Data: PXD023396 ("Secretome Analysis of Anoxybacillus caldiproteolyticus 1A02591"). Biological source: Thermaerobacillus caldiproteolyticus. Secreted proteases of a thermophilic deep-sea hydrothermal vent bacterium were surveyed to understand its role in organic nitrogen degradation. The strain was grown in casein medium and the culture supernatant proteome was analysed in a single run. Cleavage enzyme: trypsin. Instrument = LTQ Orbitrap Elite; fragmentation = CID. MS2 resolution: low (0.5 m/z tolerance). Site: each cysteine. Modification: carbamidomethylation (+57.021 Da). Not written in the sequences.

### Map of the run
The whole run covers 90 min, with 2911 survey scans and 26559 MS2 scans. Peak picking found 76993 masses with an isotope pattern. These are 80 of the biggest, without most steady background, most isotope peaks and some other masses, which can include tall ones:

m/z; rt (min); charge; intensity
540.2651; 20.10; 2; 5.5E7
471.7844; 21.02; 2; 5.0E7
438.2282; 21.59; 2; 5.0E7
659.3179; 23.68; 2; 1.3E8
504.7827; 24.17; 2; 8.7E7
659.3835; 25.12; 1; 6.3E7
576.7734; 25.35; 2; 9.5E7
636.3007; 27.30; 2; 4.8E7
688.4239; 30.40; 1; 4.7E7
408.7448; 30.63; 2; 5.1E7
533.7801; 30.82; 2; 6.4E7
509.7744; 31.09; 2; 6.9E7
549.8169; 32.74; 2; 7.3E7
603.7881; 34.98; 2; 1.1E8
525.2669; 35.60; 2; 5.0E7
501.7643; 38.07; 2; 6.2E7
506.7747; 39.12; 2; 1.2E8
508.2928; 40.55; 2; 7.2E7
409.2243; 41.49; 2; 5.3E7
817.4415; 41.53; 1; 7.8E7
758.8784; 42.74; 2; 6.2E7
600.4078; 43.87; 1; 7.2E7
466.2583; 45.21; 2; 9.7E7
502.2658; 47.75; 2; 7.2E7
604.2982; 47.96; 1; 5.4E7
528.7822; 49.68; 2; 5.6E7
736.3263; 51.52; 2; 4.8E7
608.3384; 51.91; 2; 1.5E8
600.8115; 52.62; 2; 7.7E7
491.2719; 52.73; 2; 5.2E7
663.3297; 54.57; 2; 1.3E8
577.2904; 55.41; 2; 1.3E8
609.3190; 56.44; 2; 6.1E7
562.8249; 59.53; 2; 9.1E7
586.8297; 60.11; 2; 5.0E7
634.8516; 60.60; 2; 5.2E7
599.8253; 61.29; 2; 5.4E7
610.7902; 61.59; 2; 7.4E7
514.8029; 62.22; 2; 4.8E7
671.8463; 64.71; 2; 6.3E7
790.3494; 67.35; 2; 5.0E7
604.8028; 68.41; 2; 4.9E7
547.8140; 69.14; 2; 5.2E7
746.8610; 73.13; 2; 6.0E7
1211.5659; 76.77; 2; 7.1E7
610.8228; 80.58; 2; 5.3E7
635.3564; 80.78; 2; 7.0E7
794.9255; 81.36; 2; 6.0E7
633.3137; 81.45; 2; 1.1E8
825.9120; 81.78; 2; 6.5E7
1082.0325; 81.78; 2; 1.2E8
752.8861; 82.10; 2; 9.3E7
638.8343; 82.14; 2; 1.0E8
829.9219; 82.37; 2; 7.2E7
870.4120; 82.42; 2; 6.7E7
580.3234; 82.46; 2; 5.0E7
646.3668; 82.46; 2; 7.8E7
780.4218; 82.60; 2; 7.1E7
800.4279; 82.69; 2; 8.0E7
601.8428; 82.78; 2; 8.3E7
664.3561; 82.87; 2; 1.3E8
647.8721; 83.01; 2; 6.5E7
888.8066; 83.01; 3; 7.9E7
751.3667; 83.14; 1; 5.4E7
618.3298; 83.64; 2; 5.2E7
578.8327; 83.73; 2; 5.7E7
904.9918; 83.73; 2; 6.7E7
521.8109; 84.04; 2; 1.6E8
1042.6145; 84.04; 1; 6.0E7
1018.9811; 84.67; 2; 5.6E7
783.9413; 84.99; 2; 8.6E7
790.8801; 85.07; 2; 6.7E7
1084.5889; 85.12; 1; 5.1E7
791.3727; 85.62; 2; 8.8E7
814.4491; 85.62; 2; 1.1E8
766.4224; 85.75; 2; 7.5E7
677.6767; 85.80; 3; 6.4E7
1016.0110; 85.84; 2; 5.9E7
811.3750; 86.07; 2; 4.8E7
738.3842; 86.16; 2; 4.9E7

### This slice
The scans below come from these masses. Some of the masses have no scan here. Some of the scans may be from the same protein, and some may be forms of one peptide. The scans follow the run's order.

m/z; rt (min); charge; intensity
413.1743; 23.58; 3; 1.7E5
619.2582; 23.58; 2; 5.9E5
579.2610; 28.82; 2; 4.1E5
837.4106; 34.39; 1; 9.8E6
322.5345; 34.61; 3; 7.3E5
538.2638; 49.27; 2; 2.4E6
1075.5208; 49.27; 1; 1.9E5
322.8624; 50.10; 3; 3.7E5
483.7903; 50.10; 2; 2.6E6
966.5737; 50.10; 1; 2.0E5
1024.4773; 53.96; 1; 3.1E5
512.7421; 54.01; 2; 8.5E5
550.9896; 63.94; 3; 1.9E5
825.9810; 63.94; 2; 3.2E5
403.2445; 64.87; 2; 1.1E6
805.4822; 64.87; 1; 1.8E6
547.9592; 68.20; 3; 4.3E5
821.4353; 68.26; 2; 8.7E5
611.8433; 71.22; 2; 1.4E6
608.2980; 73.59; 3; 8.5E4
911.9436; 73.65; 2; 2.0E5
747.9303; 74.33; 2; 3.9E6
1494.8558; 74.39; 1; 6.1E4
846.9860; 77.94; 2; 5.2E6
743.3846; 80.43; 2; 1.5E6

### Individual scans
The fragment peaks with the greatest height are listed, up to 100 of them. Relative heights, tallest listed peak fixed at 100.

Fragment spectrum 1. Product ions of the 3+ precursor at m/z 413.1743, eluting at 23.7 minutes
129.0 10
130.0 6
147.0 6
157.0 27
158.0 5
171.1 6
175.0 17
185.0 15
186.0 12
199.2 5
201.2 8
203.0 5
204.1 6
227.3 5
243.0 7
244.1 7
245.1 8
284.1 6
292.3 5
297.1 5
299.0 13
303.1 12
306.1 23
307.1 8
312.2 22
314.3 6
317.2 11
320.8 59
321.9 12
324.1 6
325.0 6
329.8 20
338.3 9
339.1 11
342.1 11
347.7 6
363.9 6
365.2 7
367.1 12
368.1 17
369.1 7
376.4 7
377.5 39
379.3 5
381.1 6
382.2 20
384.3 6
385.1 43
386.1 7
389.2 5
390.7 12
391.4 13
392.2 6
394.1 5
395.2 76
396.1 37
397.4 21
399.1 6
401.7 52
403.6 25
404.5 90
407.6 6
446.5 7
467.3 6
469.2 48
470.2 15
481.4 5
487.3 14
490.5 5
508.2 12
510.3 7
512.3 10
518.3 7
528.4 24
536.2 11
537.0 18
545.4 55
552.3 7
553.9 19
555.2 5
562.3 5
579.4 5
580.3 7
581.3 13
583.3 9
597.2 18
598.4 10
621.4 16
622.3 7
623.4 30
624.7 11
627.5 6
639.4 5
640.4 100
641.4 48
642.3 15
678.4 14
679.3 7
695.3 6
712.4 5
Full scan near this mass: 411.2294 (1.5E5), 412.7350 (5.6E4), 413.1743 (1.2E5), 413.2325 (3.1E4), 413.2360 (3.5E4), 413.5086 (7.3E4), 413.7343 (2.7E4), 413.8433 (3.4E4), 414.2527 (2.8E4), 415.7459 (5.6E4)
Proposed peptides:
- MQHDEQYMR (0.99)
Peak annotations: y3+ 469.2, b6++ 385.1, y2+ 306.1, y8++ 553.9, y4+ 597.2, y1+ 175.0, y3+ isotope 470.2, b4+ 512.3

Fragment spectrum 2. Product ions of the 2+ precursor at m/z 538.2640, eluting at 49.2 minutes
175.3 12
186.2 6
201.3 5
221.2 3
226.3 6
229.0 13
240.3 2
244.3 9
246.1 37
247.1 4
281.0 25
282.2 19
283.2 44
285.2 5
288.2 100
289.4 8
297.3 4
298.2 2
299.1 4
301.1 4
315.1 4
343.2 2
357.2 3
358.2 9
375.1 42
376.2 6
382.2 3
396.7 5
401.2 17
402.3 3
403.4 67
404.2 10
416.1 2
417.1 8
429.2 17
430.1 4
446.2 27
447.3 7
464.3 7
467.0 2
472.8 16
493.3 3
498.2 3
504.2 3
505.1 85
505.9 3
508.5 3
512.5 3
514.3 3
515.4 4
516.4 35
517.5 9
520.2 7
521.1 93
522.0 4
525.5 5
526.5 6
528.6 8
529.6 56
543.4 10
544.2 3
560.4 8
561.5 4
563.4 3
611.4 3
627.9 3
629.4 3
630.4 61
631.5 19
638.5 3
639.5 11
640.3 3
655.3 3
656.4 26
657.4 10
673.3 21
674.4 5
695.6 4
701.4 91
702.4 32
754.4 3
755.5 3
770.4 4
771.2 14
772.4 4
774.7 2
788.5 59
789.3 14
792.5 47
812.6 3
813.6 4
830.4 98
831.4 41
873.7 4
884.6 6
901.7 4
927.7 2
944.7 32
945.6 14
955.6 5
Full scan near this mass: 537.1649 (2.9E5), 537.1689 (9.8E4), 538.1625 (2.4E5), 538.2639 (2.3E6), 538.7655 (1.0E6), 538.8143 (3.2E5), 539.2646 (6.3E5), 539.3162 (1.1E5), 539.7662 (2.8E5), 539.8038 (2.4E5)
Proposed peptides:
- MNEANIDIR (0.99)
Peak annotations: y2+ 288.2, y7+ 830.4, y6+ 701.4, y3+ 403.4, y5+ 630.4, precursor-H2O++ 529.6, b3+ 375.1, y7+ isotope 831.4, b2+ 246.1, y4+ 516.4, y8+ 944.7, y6+ isotope 702.4, b4+ 446.2, b6+ 673.3, y5+ isotope 631.5, b4-NH3+ 429.2, y8++ 472.8, y8+ isotope 945.6, b7-NH3+ 771.2, b2-NH3+ 229.0, y1+ 175.3, y3+ isotope 404.2, y4+ isotope 517.5, b3-NH3+ 358.2, b4+ isotope 447.3, b3+ isotope 376.2, b6+ isotope 674.4, b7-NH3+ isotope 772.4, b7-H2O+ 770.4, b4-NH3+ isotope 430.1, b3-H2O+ 357.2, b6-H2O+ 655.3

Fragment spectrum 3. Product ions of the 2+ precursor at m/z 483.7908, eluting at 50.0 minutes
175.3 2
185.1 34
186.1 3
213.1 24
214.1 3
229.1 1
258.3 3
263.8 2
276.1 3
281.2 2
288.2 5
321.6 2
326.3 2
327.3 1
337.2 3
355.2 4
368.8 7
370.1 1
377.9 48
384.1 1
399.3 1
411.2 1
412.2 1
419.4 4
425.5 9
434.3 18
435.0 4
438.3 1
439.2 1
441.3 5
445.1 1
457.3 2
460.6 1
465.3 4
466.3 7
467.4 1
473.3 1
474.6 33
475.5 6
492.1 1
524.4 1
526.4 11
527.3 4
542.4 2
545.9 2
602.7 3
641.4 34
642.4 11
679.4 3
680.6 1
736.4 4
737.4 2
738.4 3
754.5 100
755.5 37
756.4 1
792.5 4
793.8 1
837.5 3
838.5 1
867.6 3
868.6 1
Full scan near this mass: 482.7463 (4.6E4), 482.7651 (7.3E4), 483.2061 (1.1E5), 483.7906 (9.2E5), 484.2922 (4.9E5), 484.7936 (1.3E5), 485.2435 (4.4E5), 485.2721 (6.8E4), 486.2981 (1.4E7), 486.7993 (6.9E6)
Proposed peptides:
- VILDTHLR (0.99)
Peak annotations: y6+ 754.5, y6++ 377.9, y6+ isotope 755.5, a2+ 185.1, y5+ 641.4, precursor-H2O++ 474.6, b2+ 213.1, y7++ 434.3, y5+ isotope 642.4, y4+ 526.4, y7-H2O++ or y3+ 425.5, y2+ 288.2, b4+ 441.3, b7+ 792.5, y6-H2O+ 736.4, y4+ isotope 527.3, b6+ 679.4, y7+ 867.6, b3+ 326.3, y4++ 263.8, y1+ 175.3, b5+ 542.4, b6+ isotope 680.6, y7+ isotope 868.6

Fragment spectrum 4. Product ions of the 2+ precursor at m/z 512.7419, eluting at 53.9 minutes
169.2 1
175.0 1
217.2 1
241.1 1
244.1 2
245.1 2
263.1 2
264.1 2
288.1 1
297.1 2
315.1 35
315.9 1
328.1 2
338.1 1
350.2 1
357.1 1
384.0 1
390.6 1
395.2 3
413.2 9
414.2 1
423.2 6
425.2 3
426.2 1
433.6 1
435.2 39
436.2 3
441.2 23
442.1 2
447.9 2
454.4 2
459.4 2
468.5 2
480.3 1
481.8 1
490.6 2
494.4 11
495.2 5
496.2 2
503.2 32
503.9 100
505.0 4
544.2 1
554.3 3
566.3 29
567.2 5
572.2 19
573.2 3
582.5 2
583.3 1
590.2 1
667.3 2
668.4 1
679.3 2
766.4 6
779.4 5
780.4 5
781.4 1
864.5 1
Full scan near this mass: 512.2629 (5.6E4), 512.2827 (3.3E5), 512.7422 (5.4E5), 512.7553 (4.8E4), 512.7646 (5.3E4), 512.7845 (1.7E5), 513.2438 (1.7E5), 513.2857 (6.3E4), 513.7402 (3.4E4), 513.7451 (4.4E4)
Proposed peptides:
- EESIMPYR (0.99)
Peak annotations: precursor-H2O++ 503.9, y3+ 435.2, y4+ 566.3, b4-H2O+ 441.2, b5-H2O+ 572.2, y6+ 766.4, y4+ isotope 567.2, y3+ isotope 436.2, b5-H2O+ isotope 573.2, b4-H2O+ isotope 442.1

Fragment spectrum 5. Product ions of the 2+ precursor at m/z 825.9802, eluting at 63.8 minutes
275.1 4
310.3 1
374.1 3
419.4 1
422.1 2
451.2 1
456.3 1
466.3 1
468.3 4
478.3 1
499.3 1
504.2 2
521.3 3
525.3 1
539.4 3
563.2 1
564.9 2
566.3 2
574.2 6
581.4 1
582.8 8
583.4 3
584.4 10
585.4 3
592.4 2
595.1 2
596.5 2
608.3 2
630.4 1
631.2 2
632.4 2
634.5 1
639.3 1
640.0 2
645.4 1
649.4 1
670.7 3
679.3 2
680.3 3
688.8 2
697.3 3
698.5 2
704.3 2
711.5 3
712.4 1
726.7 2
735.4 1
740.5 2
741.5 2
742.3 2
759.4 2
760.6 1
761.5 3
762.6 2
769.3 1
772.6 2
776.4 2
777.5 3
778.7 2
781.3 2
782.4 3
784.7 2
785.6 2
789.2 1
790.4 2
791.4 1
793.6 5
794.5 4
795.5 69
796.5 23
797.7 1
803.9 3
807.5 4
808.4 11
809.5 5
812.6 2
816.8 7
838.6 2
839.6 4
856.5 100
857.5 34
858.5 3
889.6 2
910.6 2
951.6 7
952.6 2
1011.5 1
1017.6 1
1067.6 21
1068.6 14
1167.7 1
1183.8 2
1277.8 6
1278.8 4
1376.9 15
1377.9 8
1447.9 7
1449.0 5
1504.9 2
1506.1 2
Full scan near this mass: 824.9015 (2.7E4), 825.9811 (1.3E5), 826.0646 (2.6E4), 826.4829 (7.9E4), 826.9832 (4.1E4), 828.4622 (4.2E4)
Proposed peptides:
- RVVIATTDPNPLVAGK (0.99)
Peak annotations: b8+ 856.5, y8+ 795.5, b8+ isotope 857.5, y8+ isotope 796.5, b10+ 1067.6, b13+ 1376.9, b10+ isotope 1068.6, y6+ 584.4, b11++ 582.8, b13+ isotope 1377.9, b14+ 1447.9, b12+ 1277.8, b14+ isotope 1449.0, b8-NH3+ 839.6, y3+ 275.1, b4+ 468.3, y6+ isotope 585.4, b5+ 539.4, y8-H2O+ 777.5, b5-H2O+ 521.3, y4+ 374.1, b7+ 741.5, y12++ 592.4, y9+ 910.6

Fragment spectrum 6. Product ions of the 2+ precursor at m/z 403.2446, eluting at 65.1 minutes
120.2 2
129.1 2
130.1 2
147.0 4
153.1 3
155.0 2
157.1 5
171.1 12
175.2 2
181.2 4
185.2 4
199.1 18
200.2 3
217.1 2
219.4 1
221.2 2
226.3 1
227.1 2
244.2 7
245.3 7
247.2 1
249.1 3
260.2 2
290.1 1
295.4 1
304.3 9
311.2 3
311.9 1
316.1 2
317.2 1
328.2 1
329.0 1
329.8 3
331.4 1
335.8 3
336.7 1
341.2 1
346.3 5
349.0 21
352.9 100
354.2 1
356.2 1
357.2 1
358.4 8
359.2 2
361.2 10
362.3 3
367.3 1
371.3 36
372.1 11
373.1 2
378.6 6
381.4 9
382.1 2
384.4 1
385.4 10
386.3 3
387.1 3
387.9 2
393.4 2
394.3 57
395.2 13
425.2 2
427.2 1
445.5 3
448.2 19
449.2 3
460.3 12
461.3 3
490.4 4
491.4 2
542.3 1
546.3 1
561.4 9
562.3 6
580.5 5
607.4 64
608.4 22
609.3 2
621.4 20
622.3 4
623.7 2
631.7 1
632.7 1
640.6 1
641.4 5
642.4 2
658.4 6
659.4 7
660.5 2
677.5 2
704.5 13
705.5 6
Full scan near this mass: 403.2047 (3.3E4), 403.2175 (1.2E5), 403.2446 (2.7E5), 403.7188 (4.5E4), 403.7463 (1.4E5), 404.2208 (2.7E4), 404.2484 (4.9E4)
Proposed peptides:
- TPFVTLK (0.99)
Peak annotations: y6++ 352.9, y5+ 607.4, precursor-H2O++ 394.3, y5+ isotope 608.4, b2+ 199.1, y6+ 704.5, a2+ 171.1, y4+ 460.3, y3+ 361.2, y5++ 304.3, b6+ 659.4, y6+ isotope 705.5, b6-H2O+ 641.4, b3+ 346.3, b2-H2O+ 181.2, y1+ 147.0, y3+ isotope 362.3, y4+ isotope 461.3, b6+ isotope 660.5, b6-H2O+ isotope 642.4

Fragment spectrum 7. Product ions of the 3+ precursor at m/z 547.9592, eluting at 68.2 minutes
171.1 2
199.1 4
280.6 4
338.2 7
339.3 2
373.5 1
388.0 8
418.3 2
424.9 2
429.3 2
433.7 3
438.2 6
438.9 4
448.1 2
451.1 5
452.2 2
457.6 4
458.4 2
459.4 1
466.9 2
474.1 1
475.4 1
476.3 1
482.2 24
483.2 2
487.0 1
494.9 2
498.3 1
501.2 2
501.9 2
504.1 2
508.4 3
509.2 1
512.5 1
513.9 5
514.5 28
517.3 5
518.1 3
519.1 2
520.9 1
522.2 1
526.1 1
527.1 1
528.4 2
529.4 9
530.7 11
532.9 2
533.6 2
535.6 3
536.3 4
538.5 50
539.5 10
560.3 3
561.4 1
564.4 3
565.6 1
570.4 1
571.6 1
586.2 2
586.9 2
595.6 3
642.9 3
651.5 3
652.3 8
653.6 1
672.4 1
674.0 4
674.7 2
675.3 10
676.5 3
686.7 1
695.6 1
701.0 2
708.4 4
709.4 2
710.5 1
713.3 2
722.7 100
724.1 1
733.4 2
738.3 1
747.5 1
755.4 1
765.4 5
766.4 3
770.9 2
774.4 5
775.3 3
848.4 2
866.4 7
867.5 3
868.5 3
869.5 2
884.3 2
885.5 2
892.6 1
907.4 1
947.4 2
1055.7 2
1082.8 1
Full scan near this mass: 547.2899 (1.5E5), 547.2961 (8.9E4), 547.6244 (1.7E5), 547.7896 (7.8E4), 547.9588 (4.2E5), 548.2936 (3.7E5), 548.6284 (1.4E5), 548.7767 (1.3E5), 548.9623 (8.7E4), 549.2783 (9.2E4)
Proposed peptides:
- TPPCADLLVDTGVKR (0.99)
Peak annotations: y13++ 722.7, y14+++ 514.5, y13+++ 482.2, y6+ 675.3, b4-H2O+ 438.2, y7+ 774.4, y12++ 674.0, b2+ 199.1, b8+ 868.5, y7+ isotope 775.3, y6+ isotope 676.5, y5+ 560.3, a2+ 171.1, b8+ isotope 869.5, y5+ isotope 561.4

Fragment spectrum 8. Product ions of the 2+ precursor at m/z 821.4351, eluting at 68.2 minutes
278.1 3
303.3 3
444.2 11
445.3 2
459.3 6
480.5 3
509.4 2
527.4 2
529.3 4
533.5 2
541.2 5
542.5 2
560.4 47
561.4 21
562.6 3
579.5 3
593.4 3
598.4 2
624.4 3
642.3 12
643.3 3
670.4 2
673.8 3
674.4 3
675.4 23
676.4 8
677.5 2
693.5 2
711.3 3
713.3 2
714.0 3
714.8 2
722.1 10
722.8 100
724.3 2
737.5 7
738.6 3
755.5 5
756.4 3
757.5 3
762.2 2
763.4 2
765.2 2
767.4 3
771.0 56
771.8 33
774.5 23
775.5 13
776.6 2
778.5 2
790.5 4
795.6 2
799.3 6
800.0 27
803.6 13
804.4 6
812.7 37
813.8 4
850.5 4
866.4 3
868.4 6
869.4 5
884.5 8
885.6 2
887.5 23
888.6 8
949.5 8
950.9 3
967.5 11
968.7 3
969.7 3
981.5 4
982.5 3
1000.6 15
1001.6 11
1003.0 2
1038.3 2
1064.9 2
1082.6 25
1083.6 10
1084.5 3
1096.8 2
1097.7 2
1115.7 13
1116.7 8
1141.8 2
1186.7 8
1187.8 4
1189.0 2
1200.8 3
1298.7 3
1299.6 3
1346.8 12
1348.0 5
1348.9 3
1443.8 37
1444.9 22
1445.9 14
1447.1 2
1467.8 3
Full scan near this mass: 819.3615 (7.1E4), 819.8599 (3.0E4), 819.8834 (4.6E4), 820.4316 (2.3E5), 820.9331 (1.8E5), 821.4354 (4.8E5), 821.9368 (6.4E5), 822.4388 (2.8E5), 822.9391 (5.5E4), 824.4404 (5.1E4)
The same neutral mass as scan 7, at another charge and at about the same time. Recurring here: that scan's b8+, y5+, y6+, y7+ and y13++.
Proposed peptides:
- TPPCADLLVDTGVKR (0.99)
Peak annotations: y13++ 722.8, y14++ 771.0, y5+ 560.4, y13+ 1443.8, precursor-H2O++ 812.7, b10+ 1082.6, y8+ 887.5, y6+ 675.4, y7+ 774.5, y13+ isotope 1444.9, y5+ isotope 561.4, y9+ 1000.6, y7+ isotope 775.5, y10+ 1115.7, b6+ 642.3, y12+ 1346.8, y9+ isotope 1001.6, b9+ 967.5, y8++ 444.2, b10+ isotope 1083.6, y10+ isotope 1116.7, y8+ isotope 888.6, y6+ isotope 676.4, y11+ 1186.7, b9-H2O+ 949.5, b8+ 868.4, y4+ 459.3, y11+ isotope 1187.8, b8-H2O+ 850.5, b14+ 1467.8, b6+ isotope 643.3, y2+ 303.3, b3-H2O+ 278.1, b9+ isotope 968.7

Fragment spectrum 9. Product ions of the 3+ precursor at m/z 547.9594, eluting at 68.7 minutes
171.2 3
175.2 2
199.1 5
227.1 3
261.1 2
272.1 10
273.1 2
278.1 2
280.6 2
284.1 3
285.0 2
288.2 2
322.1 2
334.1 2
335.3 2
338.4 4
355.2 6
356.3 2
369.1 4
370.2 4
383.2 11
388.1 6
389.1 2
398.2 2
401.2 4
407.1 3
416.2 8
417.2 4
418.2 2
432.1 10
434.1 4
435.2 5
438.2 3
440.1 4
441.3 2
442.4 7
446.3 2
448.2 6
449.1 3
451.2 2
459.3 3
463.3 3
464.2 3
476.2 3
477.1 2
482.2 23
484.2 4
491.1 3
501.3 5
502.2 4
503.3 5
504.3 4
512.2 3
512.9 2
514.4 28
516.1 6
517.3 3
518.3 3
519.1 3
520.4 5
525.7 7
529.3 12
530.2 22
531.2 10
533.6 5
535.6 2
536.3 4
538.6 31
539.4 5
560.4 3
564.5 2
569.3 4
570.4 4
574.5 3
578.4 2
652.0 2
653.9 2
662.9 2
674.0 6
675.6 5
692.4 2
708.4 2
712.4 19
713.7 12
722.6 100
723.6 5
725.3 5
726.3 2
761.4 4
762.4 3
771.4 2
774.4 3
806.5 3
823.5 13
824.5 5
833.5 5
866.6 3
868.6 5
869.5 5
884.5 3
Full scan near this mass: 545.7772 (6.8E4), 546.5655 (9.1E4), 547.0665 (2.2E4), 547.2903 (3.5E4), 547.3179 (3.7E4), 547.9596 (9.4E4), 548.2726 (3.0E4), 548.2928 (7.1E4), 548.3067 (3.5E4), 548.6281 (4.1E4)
The same precursor as scan 7. Shared peaks include scan 7's b2+, y5+, y7+, y13++, y13+++ and y14+++.
Proposed peptides:
- TPPCADLLVDTGVKR (0.99)
Peak annotations: y13++ 722.6, y14+++ 514.4, y13+++ 482.2, y13-H2O++ or y13-NH3++ 713.7, b2+ 199.1, y7+ 774.4, y5+ 560.4, y4+ 459.3, y1+ 175.2

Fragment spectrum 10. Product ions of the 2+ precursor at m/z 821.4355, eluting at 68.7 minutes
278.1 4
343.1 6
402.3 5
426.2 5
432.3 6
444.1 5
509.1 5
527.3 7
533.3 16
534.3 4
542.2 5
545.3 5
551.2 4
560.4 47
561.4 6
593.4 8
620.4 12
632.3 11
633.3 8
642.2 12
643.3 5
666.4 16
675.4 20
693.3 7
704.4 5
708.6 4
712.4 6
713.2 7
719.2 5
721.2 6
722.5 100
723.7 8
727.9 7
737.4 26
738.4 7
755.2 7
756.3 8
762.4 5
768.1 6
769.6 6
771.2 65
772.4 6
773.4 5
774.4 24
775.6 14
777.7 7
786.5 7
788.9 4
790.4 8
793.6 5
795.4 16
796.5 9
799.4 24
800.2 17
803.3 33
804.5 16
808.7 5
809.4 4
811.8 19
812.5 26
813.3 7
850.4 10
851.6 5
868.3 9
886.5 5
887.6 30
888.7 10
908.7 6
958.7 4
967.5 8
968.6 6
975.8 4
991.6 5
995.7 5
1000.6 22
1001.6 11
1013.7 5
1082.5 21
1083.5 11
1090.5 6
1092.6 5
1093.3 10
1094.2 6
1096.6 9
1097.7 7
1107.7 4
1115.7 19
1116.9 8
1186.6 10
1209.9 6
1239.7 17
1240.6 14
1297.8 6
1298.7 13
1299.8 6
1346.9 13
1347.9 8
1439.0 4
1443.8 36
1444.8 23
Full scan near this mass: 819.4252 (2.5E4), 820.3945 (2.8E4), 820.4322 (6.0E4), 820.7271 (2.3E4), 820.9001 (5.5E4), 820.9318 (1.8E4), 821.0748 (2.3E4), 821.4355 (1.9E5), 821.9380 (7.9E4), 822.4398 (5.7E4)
The same neutral mass as scan 9, at another charge and at about the same time. Shared peaks include that scan's y5+, y7+ and y13++.
Proposed peptides:
- TPPCADLLVDTGVKR (0.99)
Peak annotations: y13++ 722.5, y14++ 771.2, y5+ 560.4, y13+ 1443.8, y8+ 887.6, b7-H2O+ 737.4, precursor-H2O++ 812.5, y7+ 774.4, y13+ isotope 1444.8, y9+ 1000.6, b10+ 1082.5, y6+ 675.4, y10+ 1115.7, y7+ isotope 775.6, b12+ 1240.6, b6+ 642.2, y9+ isotope 1001.6, b10+ isotope 1083.5, y8+ isotope 888.7, b8-H2O+ 850.4, y11+ 1186.6, b8+ 868.3, y10+ isotope 1116.9, b9+ 967.5, b7-H2O+ isotope 738.4, b7+ 755.2, b5+ 527.3, b9+ isotope 968.6, y5+ isotope 561.4, b6+ isotope 643.3, b8-H2O+ isotope 851.6, y3+ 402.3, b3-H2O+ 278.1

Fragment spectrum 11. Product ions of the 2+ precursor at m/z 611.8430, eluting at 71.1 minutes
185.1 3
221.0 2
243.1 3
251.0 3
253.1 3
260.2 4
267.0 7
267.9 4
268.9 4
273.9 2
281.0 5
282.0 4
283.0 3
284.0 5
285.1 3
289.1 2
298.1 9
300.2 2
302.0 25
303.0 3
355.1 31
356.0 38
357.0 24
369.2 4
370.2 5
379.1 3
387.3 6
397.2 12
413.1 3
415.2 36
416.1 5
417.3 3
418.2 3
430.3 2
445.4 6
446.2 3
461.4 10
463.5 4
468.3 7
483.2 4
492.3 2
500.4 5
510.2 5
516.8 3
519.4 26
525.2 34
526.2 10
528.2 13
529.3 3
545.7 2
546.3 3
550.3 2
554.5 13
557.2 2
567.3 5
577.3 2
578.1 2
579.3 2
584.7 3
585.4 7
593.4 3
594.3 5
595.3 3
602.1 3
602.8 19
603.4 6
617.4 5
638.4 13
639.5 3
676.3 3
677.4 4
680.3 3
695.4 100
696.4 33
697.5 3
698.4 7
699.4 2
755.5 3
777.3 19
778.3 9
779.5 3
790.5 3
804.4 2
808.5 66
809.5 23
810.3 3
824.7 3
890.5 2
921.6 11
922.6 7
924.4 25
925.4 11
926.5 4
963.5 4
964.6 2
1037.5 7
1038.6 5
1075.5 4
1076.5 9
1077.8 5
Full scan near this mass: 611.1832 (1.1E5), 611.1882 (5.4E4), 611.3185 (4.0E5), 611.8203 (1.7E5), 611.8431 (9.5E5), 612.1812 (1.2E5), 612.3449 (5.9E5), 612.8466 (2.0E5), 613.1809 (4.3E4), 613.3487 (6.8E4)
Proposed peptides:
- DGEIIGLGAHLK (0.99)
Peak annotations: y7+ 695.4, y8+ 808.5, b4+ 415.2, y5+ 525.2, y7+ isotope 696.4, b3+ 302.0, y8+ isotope 809.5, precursor-H2O++ 602.8, b5+ 528.2, y6+ 638.4, y11++ 554.5, b4-H2O+ or y3+ 397.2, y9+ 921.6, y9++ 461.4, y5+ isotope 526.2, b11+ 1076.5, y4+ 468.3, b7+ 698.4, b6+ 585.4, y9+ isotope 922.6, b4+ isotope 416.1, b3-H2O+ 284.0, b6-H2O+ 567.3, b5-H2O+ 510.2, b10+ 963.5, y2+ 260.2, b7-H2O+ 680.3, b8+ 755.5, b5+ isotope 529.3, y6+ isotope 639.5, b10+ isotope 964.6, b7+ isotope 699.4

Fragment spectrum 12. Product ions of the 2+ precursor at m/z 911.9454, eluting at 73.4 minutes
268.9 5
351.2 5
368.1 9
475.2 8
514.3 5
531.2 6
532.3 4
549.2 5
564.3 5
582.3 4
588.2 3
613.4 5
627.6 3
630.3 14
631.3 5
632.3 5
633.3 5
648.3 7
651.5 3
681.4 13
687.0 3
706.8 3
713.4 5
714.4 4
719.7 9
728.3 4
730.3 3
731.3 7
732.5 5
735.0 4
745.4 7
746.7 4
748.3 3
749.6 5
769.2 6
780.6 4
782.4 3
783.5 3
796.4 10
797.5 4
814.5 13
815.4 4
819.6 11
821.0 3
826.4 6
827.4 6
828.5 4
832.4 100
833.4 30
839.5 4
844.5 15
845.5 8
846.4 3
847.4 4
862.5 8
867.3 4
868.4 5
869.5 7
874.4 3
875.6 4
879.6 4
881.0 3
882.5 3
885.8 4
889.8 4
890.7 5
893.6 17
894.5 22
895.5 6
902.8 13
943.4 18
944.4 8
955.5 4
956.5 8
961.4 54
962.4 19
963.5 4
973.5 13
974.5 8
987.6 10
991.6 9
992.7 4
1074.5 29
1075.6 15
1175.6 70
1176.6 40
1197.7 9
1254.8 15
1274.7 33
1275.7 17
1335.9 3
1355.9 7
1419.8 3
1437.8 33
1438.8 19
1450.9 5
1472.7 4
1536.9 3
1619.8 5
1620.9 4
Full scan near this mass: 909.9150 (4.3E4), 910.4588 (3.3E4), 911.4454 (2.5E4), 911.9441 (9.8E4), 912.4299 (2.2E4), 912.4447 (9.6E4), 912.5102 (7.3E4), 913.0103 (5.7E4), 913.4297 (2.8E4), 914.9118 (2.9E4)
Proposed peptides:
- NATVYVTLEPCSHFGK (0.99)
Peak annotations: y7+ 832.4, y10+ 1175.6, y8+ 961.4, y10+ isotope 1176.6, y11+ 1274.7, y12+ 1437.8, y7+ isotope 833.4, y9+ 1074.5, y12+ isotope 1438.8, y8+ isotope 962.4, y8-H2O+ 943.4, y11+ isotope 1275.7, y9+ isotope 1075.6, b8-H2O+ 844.5, b6-H2O+ 630.3, b9-H2O+ 973.5, y7-H2O+ 814.5, precursor-H2O++ 902.8, y14++ 819.6, b4-H2O+ 368.1, b9+ 991.6, y12++ 719.7, b8+ 862.5, b6+ 648.3, b5-H2O+ 531.2, b5+ 549.2, y3+ 351.2, b9+ isotope 992.7, b13+ 1472.7, y13+ 1536.9, y12-H2O+ 1419.8

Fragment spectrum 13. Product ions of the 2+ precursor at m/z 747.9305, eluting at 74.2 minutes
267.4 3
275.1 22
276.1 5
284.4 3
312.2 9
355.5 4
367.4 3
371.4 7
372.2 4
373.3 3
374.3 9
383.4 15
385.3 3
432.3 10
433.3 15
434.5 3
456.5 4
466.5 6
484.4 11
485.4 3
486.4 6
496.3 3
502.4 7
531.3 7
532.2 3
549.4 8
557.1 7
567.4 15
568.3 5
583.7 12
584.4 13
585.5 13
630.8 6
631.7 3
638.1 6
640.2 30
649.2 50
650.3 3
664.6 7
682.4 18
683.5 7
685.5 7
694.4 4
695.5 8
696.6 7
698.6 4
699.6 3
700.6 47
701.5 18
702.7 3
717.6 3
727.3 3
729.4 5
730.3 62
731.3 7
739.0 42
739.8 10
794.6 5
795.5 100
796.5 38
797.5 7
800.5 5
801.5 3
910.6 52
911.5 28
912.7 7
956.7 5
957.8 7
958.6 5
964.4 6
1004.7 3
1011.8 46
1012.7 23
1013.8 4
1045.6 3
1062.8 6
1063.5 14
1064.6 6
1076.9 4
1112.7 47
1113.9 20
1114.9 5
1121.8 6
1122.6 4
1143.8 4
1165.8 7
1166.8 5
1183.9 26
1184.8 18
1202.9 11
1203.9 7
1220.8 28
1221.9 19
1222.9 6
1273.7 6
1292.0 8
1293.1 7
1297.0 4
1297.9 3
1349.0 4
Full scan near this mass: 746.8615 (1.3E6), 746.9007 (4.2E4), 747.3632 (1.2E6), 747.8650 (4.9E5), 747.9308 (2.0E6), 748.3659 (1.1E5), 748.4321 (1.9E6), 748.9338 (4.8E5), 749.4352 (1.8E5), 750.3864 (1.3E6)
Against scan 5, the neutral mass is about 156.10 Da lighter. Recurring here: scan 5's y3+, y4+, y6+, y8+ and y9+. Shifted by that mass: that scan's b4+ to 312.2 (b3+ here), b5+ to 383.4 (b4+ here), b8+ to 700.6 (b7+ here), b12+ to 1121.8 (b11+ here), b13+ to 1220.8 (b12+ here).
Proposed peptides:
- VVIATTDPNPLVAGK (0.99)
Peak annotations: y8+ 795.5, y9+ 910.6, y13++ 649.2, y11+ 1112.7, b7+ 700.6, y10+ 1011.8, precursor-H2O++ 739.0, y8+ isotope 796.5, b12+ 1220.8, y12+ 1183.9, y10+ isotope 1012.7, y3+ 275.1, y11+ isotope 1113.9, b12+ isotope 1221.9, b7+ isotope 701.5, y12+ isotope 1184.8, b7-H2O+ 682.4, b6-H2O+ or y6-NH3+ 567.4, b4+ 383.4, y6+ 584.4, b5+ 484.4, precursor-NH3++ 739.8, b3+ 312.2, y4+ 374.3, b7-H2O+ isotope 683.5, b11+ 1121.8, b14+ 1349.0, b11+ isotope 1122.6, b5+ isotope 485.4, a3+ 284.4

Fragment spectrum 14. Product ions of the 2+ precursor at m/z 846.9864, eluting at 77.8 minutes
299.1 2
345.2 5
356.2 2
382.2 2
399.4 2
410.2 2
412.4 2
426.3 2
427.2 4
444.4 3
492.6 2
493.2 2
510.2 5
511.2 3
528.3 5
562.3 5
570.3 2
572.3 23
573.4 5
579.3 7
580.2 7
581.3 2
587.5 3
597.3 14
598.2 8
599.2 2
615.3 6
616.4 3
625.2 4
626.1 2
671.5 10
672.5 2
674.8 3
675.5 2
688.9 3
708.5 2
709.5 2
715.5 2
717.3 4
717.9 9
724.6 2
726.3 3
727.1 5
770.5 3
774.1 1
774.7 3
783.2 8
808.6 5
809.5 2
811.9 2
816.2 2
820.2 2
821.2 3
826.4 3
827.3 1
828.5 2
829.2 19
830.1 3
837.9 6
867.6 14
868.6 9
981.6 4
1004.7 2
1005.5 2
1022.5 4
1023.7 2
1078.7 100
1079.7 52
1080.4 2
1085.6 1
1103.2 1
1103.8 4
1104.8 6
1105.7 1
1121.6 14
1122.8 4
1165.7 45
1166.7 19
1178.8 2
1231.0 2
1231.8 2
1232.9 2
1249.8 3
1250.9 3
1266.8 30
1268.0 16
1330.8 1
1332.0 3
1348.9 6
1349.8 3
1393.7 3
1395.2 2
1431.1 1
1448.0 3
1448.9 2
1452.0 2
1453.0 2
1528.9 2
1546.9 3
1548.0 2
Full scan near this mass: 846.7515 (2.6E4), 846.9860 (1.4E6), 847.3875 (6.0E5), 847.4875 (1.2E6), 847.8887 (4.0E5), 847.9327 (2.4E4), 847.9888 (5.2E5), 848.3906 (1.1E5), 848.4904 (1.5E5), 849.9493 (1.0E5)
Proposed peptides:
- AGIGQTSPNPVVGAVVVK (0.99)
Peak annotations: y11+ 1078.7, y11+ isotope 1079.7, y12+ 1165.7, y13+ 1266.8, y6+ 572.3, y12+ isotope 1166.7, b12+ 1121.6, y9+ 867.6, b7-H2O+ 597.3, y7+ 671.5, y9+ isotope 868.6, y16++ 783.2, b7+ 615.3, b6-H2O+ 510.2, y6+ isotope 573.4, y3+ 345.2, b6+ 528.3, b5+ 427.2, b11+ 1022.5, b12+ isotope 1122.8, y10+ 981.6, b9+ 826.4, b17+ 1546.9, y4+ 444.4, b7+ isotope 616.4, y8+ 770.5, b5-NH3+ 410.2, b14-H2O+ 1231.8, b4+ 299.1, y7+ isotope 672.5, b11+ isotope 1023.7, b14-H2O+ isotope 1232.9, b17-H2O+ 1528.9, b9+ isotope 827.3

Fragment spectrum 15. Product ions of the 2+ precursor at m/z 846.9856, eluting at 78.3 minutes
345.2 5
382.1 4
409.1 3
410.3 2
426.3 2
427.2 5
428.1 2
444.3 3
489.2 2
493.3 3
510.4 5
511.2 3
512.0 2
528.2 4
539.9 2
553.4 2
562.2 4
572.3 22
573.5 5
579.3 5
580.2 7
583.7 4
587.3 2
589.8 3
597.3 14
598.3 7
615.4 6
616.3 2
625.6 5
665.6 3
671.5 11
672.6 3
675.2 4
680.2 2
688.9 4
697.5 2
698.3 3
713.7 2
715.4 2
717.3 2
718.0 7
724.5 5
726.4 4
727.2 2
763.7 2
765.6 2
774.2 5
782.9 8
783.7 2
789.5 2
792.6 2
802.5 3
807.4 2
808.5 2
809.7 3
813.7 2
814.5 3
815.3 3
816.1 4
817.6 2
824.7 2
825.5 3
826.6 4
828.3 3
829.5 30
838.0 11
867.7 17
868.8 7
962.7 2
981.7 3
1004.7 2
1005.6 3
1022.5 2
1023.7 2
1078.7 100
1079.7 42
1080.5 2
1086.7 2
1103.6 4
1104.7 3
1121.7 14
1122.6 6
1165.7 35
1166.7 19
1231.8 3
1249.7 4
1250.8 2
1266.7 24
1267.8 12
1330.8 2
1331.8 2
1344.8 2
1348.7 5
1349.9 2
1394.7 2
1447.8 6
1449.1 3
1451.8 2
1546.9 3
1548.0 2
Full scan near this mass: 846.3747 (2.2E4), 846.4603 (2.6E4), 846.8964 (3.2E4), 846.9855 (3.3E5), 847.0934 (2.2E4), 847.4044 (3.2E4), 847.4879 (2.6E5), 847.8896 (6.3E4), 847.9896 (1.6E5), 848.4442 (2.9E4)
The same precursor as scan 14. Recurring here: that scan's y4+, y6+, y7+, y9+, y10+, y11+, y12+ and y13+.
Proposed peptides:
- AGIGQTSPNPVVGAVVVK (0.99)
Peak annotations: y11+ 1078.7, y11+ isotope 1079.7, y12+ 1165.7, y13+ 1266.7, y6+ 572.3, y12+ isotope 1166.7, y9+ 867.7, b7-H2O+ 597.3, b12+ 1121.7, y13+ isotope 1267.8, y7+ 671.5, precursor-H2O++ 838.0, y9+ isotope 868.8, b16+ 1447.8, b7+ 615.4, b12+ isotope 1122.6, y6+ isotope 573.5, b6-H2O+ 510.4, b5+ 427.2, b15+ 1348.7, y3+ 345.2, b6+ 528.2, y15++ 726.4, b12-H2O+ 1103.6, y10+ 981.7, y4+ 444.3, b11-NH3+ 1005.6, y7+ isotope 672.6, y11++ 539.9, b15-H2O+ 1330.8, b11+ 1022.5, b7+ isotope 616.3, a7+ 587.3, b5+ isotope 428.1

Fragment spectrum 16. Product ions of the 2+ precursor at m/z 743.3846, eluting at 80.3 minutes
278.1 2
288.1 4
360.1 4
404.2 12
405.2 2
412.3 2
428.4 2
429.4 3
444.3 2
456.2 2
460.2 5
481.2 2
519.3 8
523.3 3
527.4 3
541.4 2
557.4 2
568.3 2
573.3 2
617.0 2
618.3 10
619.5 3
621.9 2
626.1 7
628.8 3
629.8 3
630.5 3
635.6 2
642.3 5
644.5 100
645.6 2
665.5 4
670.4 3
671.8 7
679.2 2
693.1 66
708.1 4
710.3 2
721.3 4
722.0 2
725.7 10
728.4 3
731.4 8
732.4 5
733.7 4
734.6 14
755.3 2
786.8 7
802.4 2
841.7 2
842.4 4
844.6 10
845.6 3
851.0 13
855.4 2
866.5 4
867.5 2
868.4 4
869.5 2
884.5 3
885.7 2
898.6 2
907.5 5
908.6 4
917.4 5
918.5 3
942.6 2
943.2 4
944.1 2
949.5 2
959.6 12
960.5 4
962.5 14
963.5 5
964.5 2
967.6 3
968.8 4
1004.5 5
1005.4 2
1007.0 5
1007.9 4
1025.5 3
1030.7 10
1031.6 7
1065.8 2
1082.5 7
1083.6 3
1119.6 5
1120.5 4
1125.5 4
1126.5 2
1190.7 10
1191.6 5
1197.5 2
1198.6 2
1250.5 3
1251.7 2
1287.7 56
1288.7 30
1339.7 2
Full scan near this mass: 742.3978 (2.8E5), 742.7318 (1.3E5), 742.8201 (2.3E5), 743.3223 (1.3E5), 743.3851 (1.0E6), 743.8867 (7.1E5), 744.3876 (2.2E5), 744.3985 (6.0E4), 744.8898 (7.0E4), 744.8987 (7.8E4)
Against scan 8, the neutral mass is about 156.10 Da lighter. Recurring here: scan 8's b6+, b8+, b9+ and b10+. Shifted by that mass: scan 8's y5+ to 404.2 (y4+ here), y6+ to 519.3 (y5+ here), y7+ to 618.3 (y6+ here), y8+ to 731.4 (y7+ here), y9+ to 844.6 (y8+ here).
Proposed peptides:
- TPPCADLLVDTGVK (0.99)
Peak annotations: y12++ 644.5, y13++ 693.1, y12+ 1287.7, y12+ isotope 1288.7, precursor-H2O++ 734.6, y4+ 404.2, y9+ 959.6, y6+ 618.3, y10+ 1030.7, y11+ 1190.7, y8+ 844.6, y5+ 519.3, y7+ 731.4, b10+ 1082.5, y10+ isotope 1031.6, y11+ isotope 1191.6, b6+ 642.3, y7+ isotope 732.4, y9+ isotope 960.5, b8+ 868.4, y8+ isotope 845.6, b10+ isotope 1083.6, b9+ 967.6, y6+ isotope 619.5, b5+ 527.4, y4+ isotope 405.2, y9-NH3+ 942.6, b4+ 456.2, b8+ isotope 869.5, b13+ 1339.7, b7+ 755.3, b9-H2O+ 949.5

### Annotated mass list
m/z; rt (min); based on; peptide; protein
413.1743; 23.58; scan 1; MQHDEQYMR; Riboflavin biosynthesis protein RibD (A0A7W0BWE1)
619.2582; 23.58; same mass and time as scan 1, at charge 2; MQHDEQYMR; Riboflavin biosynthesis protein RibD (A0A7W0BWE1)
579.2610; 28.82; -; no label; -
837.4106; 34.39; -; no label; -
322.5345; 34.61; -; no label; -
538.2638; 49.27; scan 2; MNEANIDIR; Riboflavin biosynthesis protein RibD (A0A7W0BWE1)
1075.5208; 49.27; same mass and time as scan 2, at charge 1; MNEANIDIR; Riboflavin biosynthesis protein RibD (A0A7W0BWE1)
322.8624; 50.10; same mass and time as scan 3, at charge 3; VILDTHLR; Riboflavin biosynthesis protein RibD (A0A7W0BWE1)
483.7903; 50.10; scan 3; VILDTHLR; Riboflavin biosynthesis protein RibD (A0A7W0BWE1)
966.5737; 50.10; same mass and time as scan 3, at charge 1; VILDTHLR; Riboflavin biosynthesis protein RibD (A0A7W0BWE1)
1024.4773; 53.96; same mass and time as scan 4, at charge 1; EESIMPYR; Riboflavin biosynthesis protein RibD (A0A7W0BWE1)
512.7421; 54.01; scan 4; EESIMPYR; Riboflavin biosynthesis protein RibD (A0A7W0BWE1)
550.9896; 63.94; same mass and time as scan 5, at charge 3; RVVIATTDPNPLVAGK; Riboflavin biosynthesis protein RibD (A0A7W0BWE1)
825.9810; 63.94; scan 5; RVVIATTDPNPLVAGK; Riboflavin biosynthesis protein RibD (A0A7W0BWE1)
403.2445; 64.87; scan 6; TPFVTLK; Riboflavin biosynthesis protein RibD (A0A7W0BWE1)
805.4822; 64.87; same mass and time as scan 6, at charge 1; TPFVTLK; Riboflavin biosynthesis protein RibD (A0A7W0BWE1)
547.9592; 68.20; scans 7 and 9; TPPCADLLVDTGVKR; Riboflavin biosynthesis protein RibD (A0A7W0BWE1)
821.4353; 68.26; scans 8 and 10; TPPCADLLVDTGVKR; Riboflavin biosynthesis protein RibD (A0A7W0BWE1)
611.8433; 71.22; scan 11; DGEIIGLGAHLK; Riboflavin biosynthesis protein RibD (A0A7W0BWE1)
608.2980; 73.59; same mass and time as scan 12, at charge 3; NATVYVTLEPCSHFGK; Riboflavin biosynthesis protein RibD (A0A7W0BWE1)
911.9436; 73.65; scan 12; NATVYVTLEPCSHFGK; Riboflavin biosynthesis protein RibD (A0A7W0BWE1)
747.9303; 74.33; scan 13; VVIATTDPNPLVAGK; Riboflavin biosynthesis protein RibD (A0A7W0BWE1)
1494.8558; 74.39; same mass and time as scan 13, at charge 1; VVIATTDPNPLVAGK; Riboflavin biosynthesis protein RibD (A0A7W0BWE1)
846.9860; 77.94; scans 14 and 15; AGIGQTSPNPVVGAVVVK; Riboflavin biosynthesis protein RibD (A0A7W0BWE1)
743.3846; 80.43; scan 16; TPPCADLLVDTGVK; Riboflavin biosynthesis protein RibD (A0A7W0BWE1)

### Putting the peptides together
- Scans 1, 2, 3, 4, 5, 6, 7, 8, 9, 10, 11, 12, 13, 14, 15 and 16: 12 peptides of Riboflavin biosynthesis protein RibD (HNR31_000058, A0A7W0BWE1, Thermaerobacillus caldiproteolyticus). These scans cover residues 1-9, 17-46, 66-111, 147-153, 219-226, 251-258 and 267-275 of its 366 residues.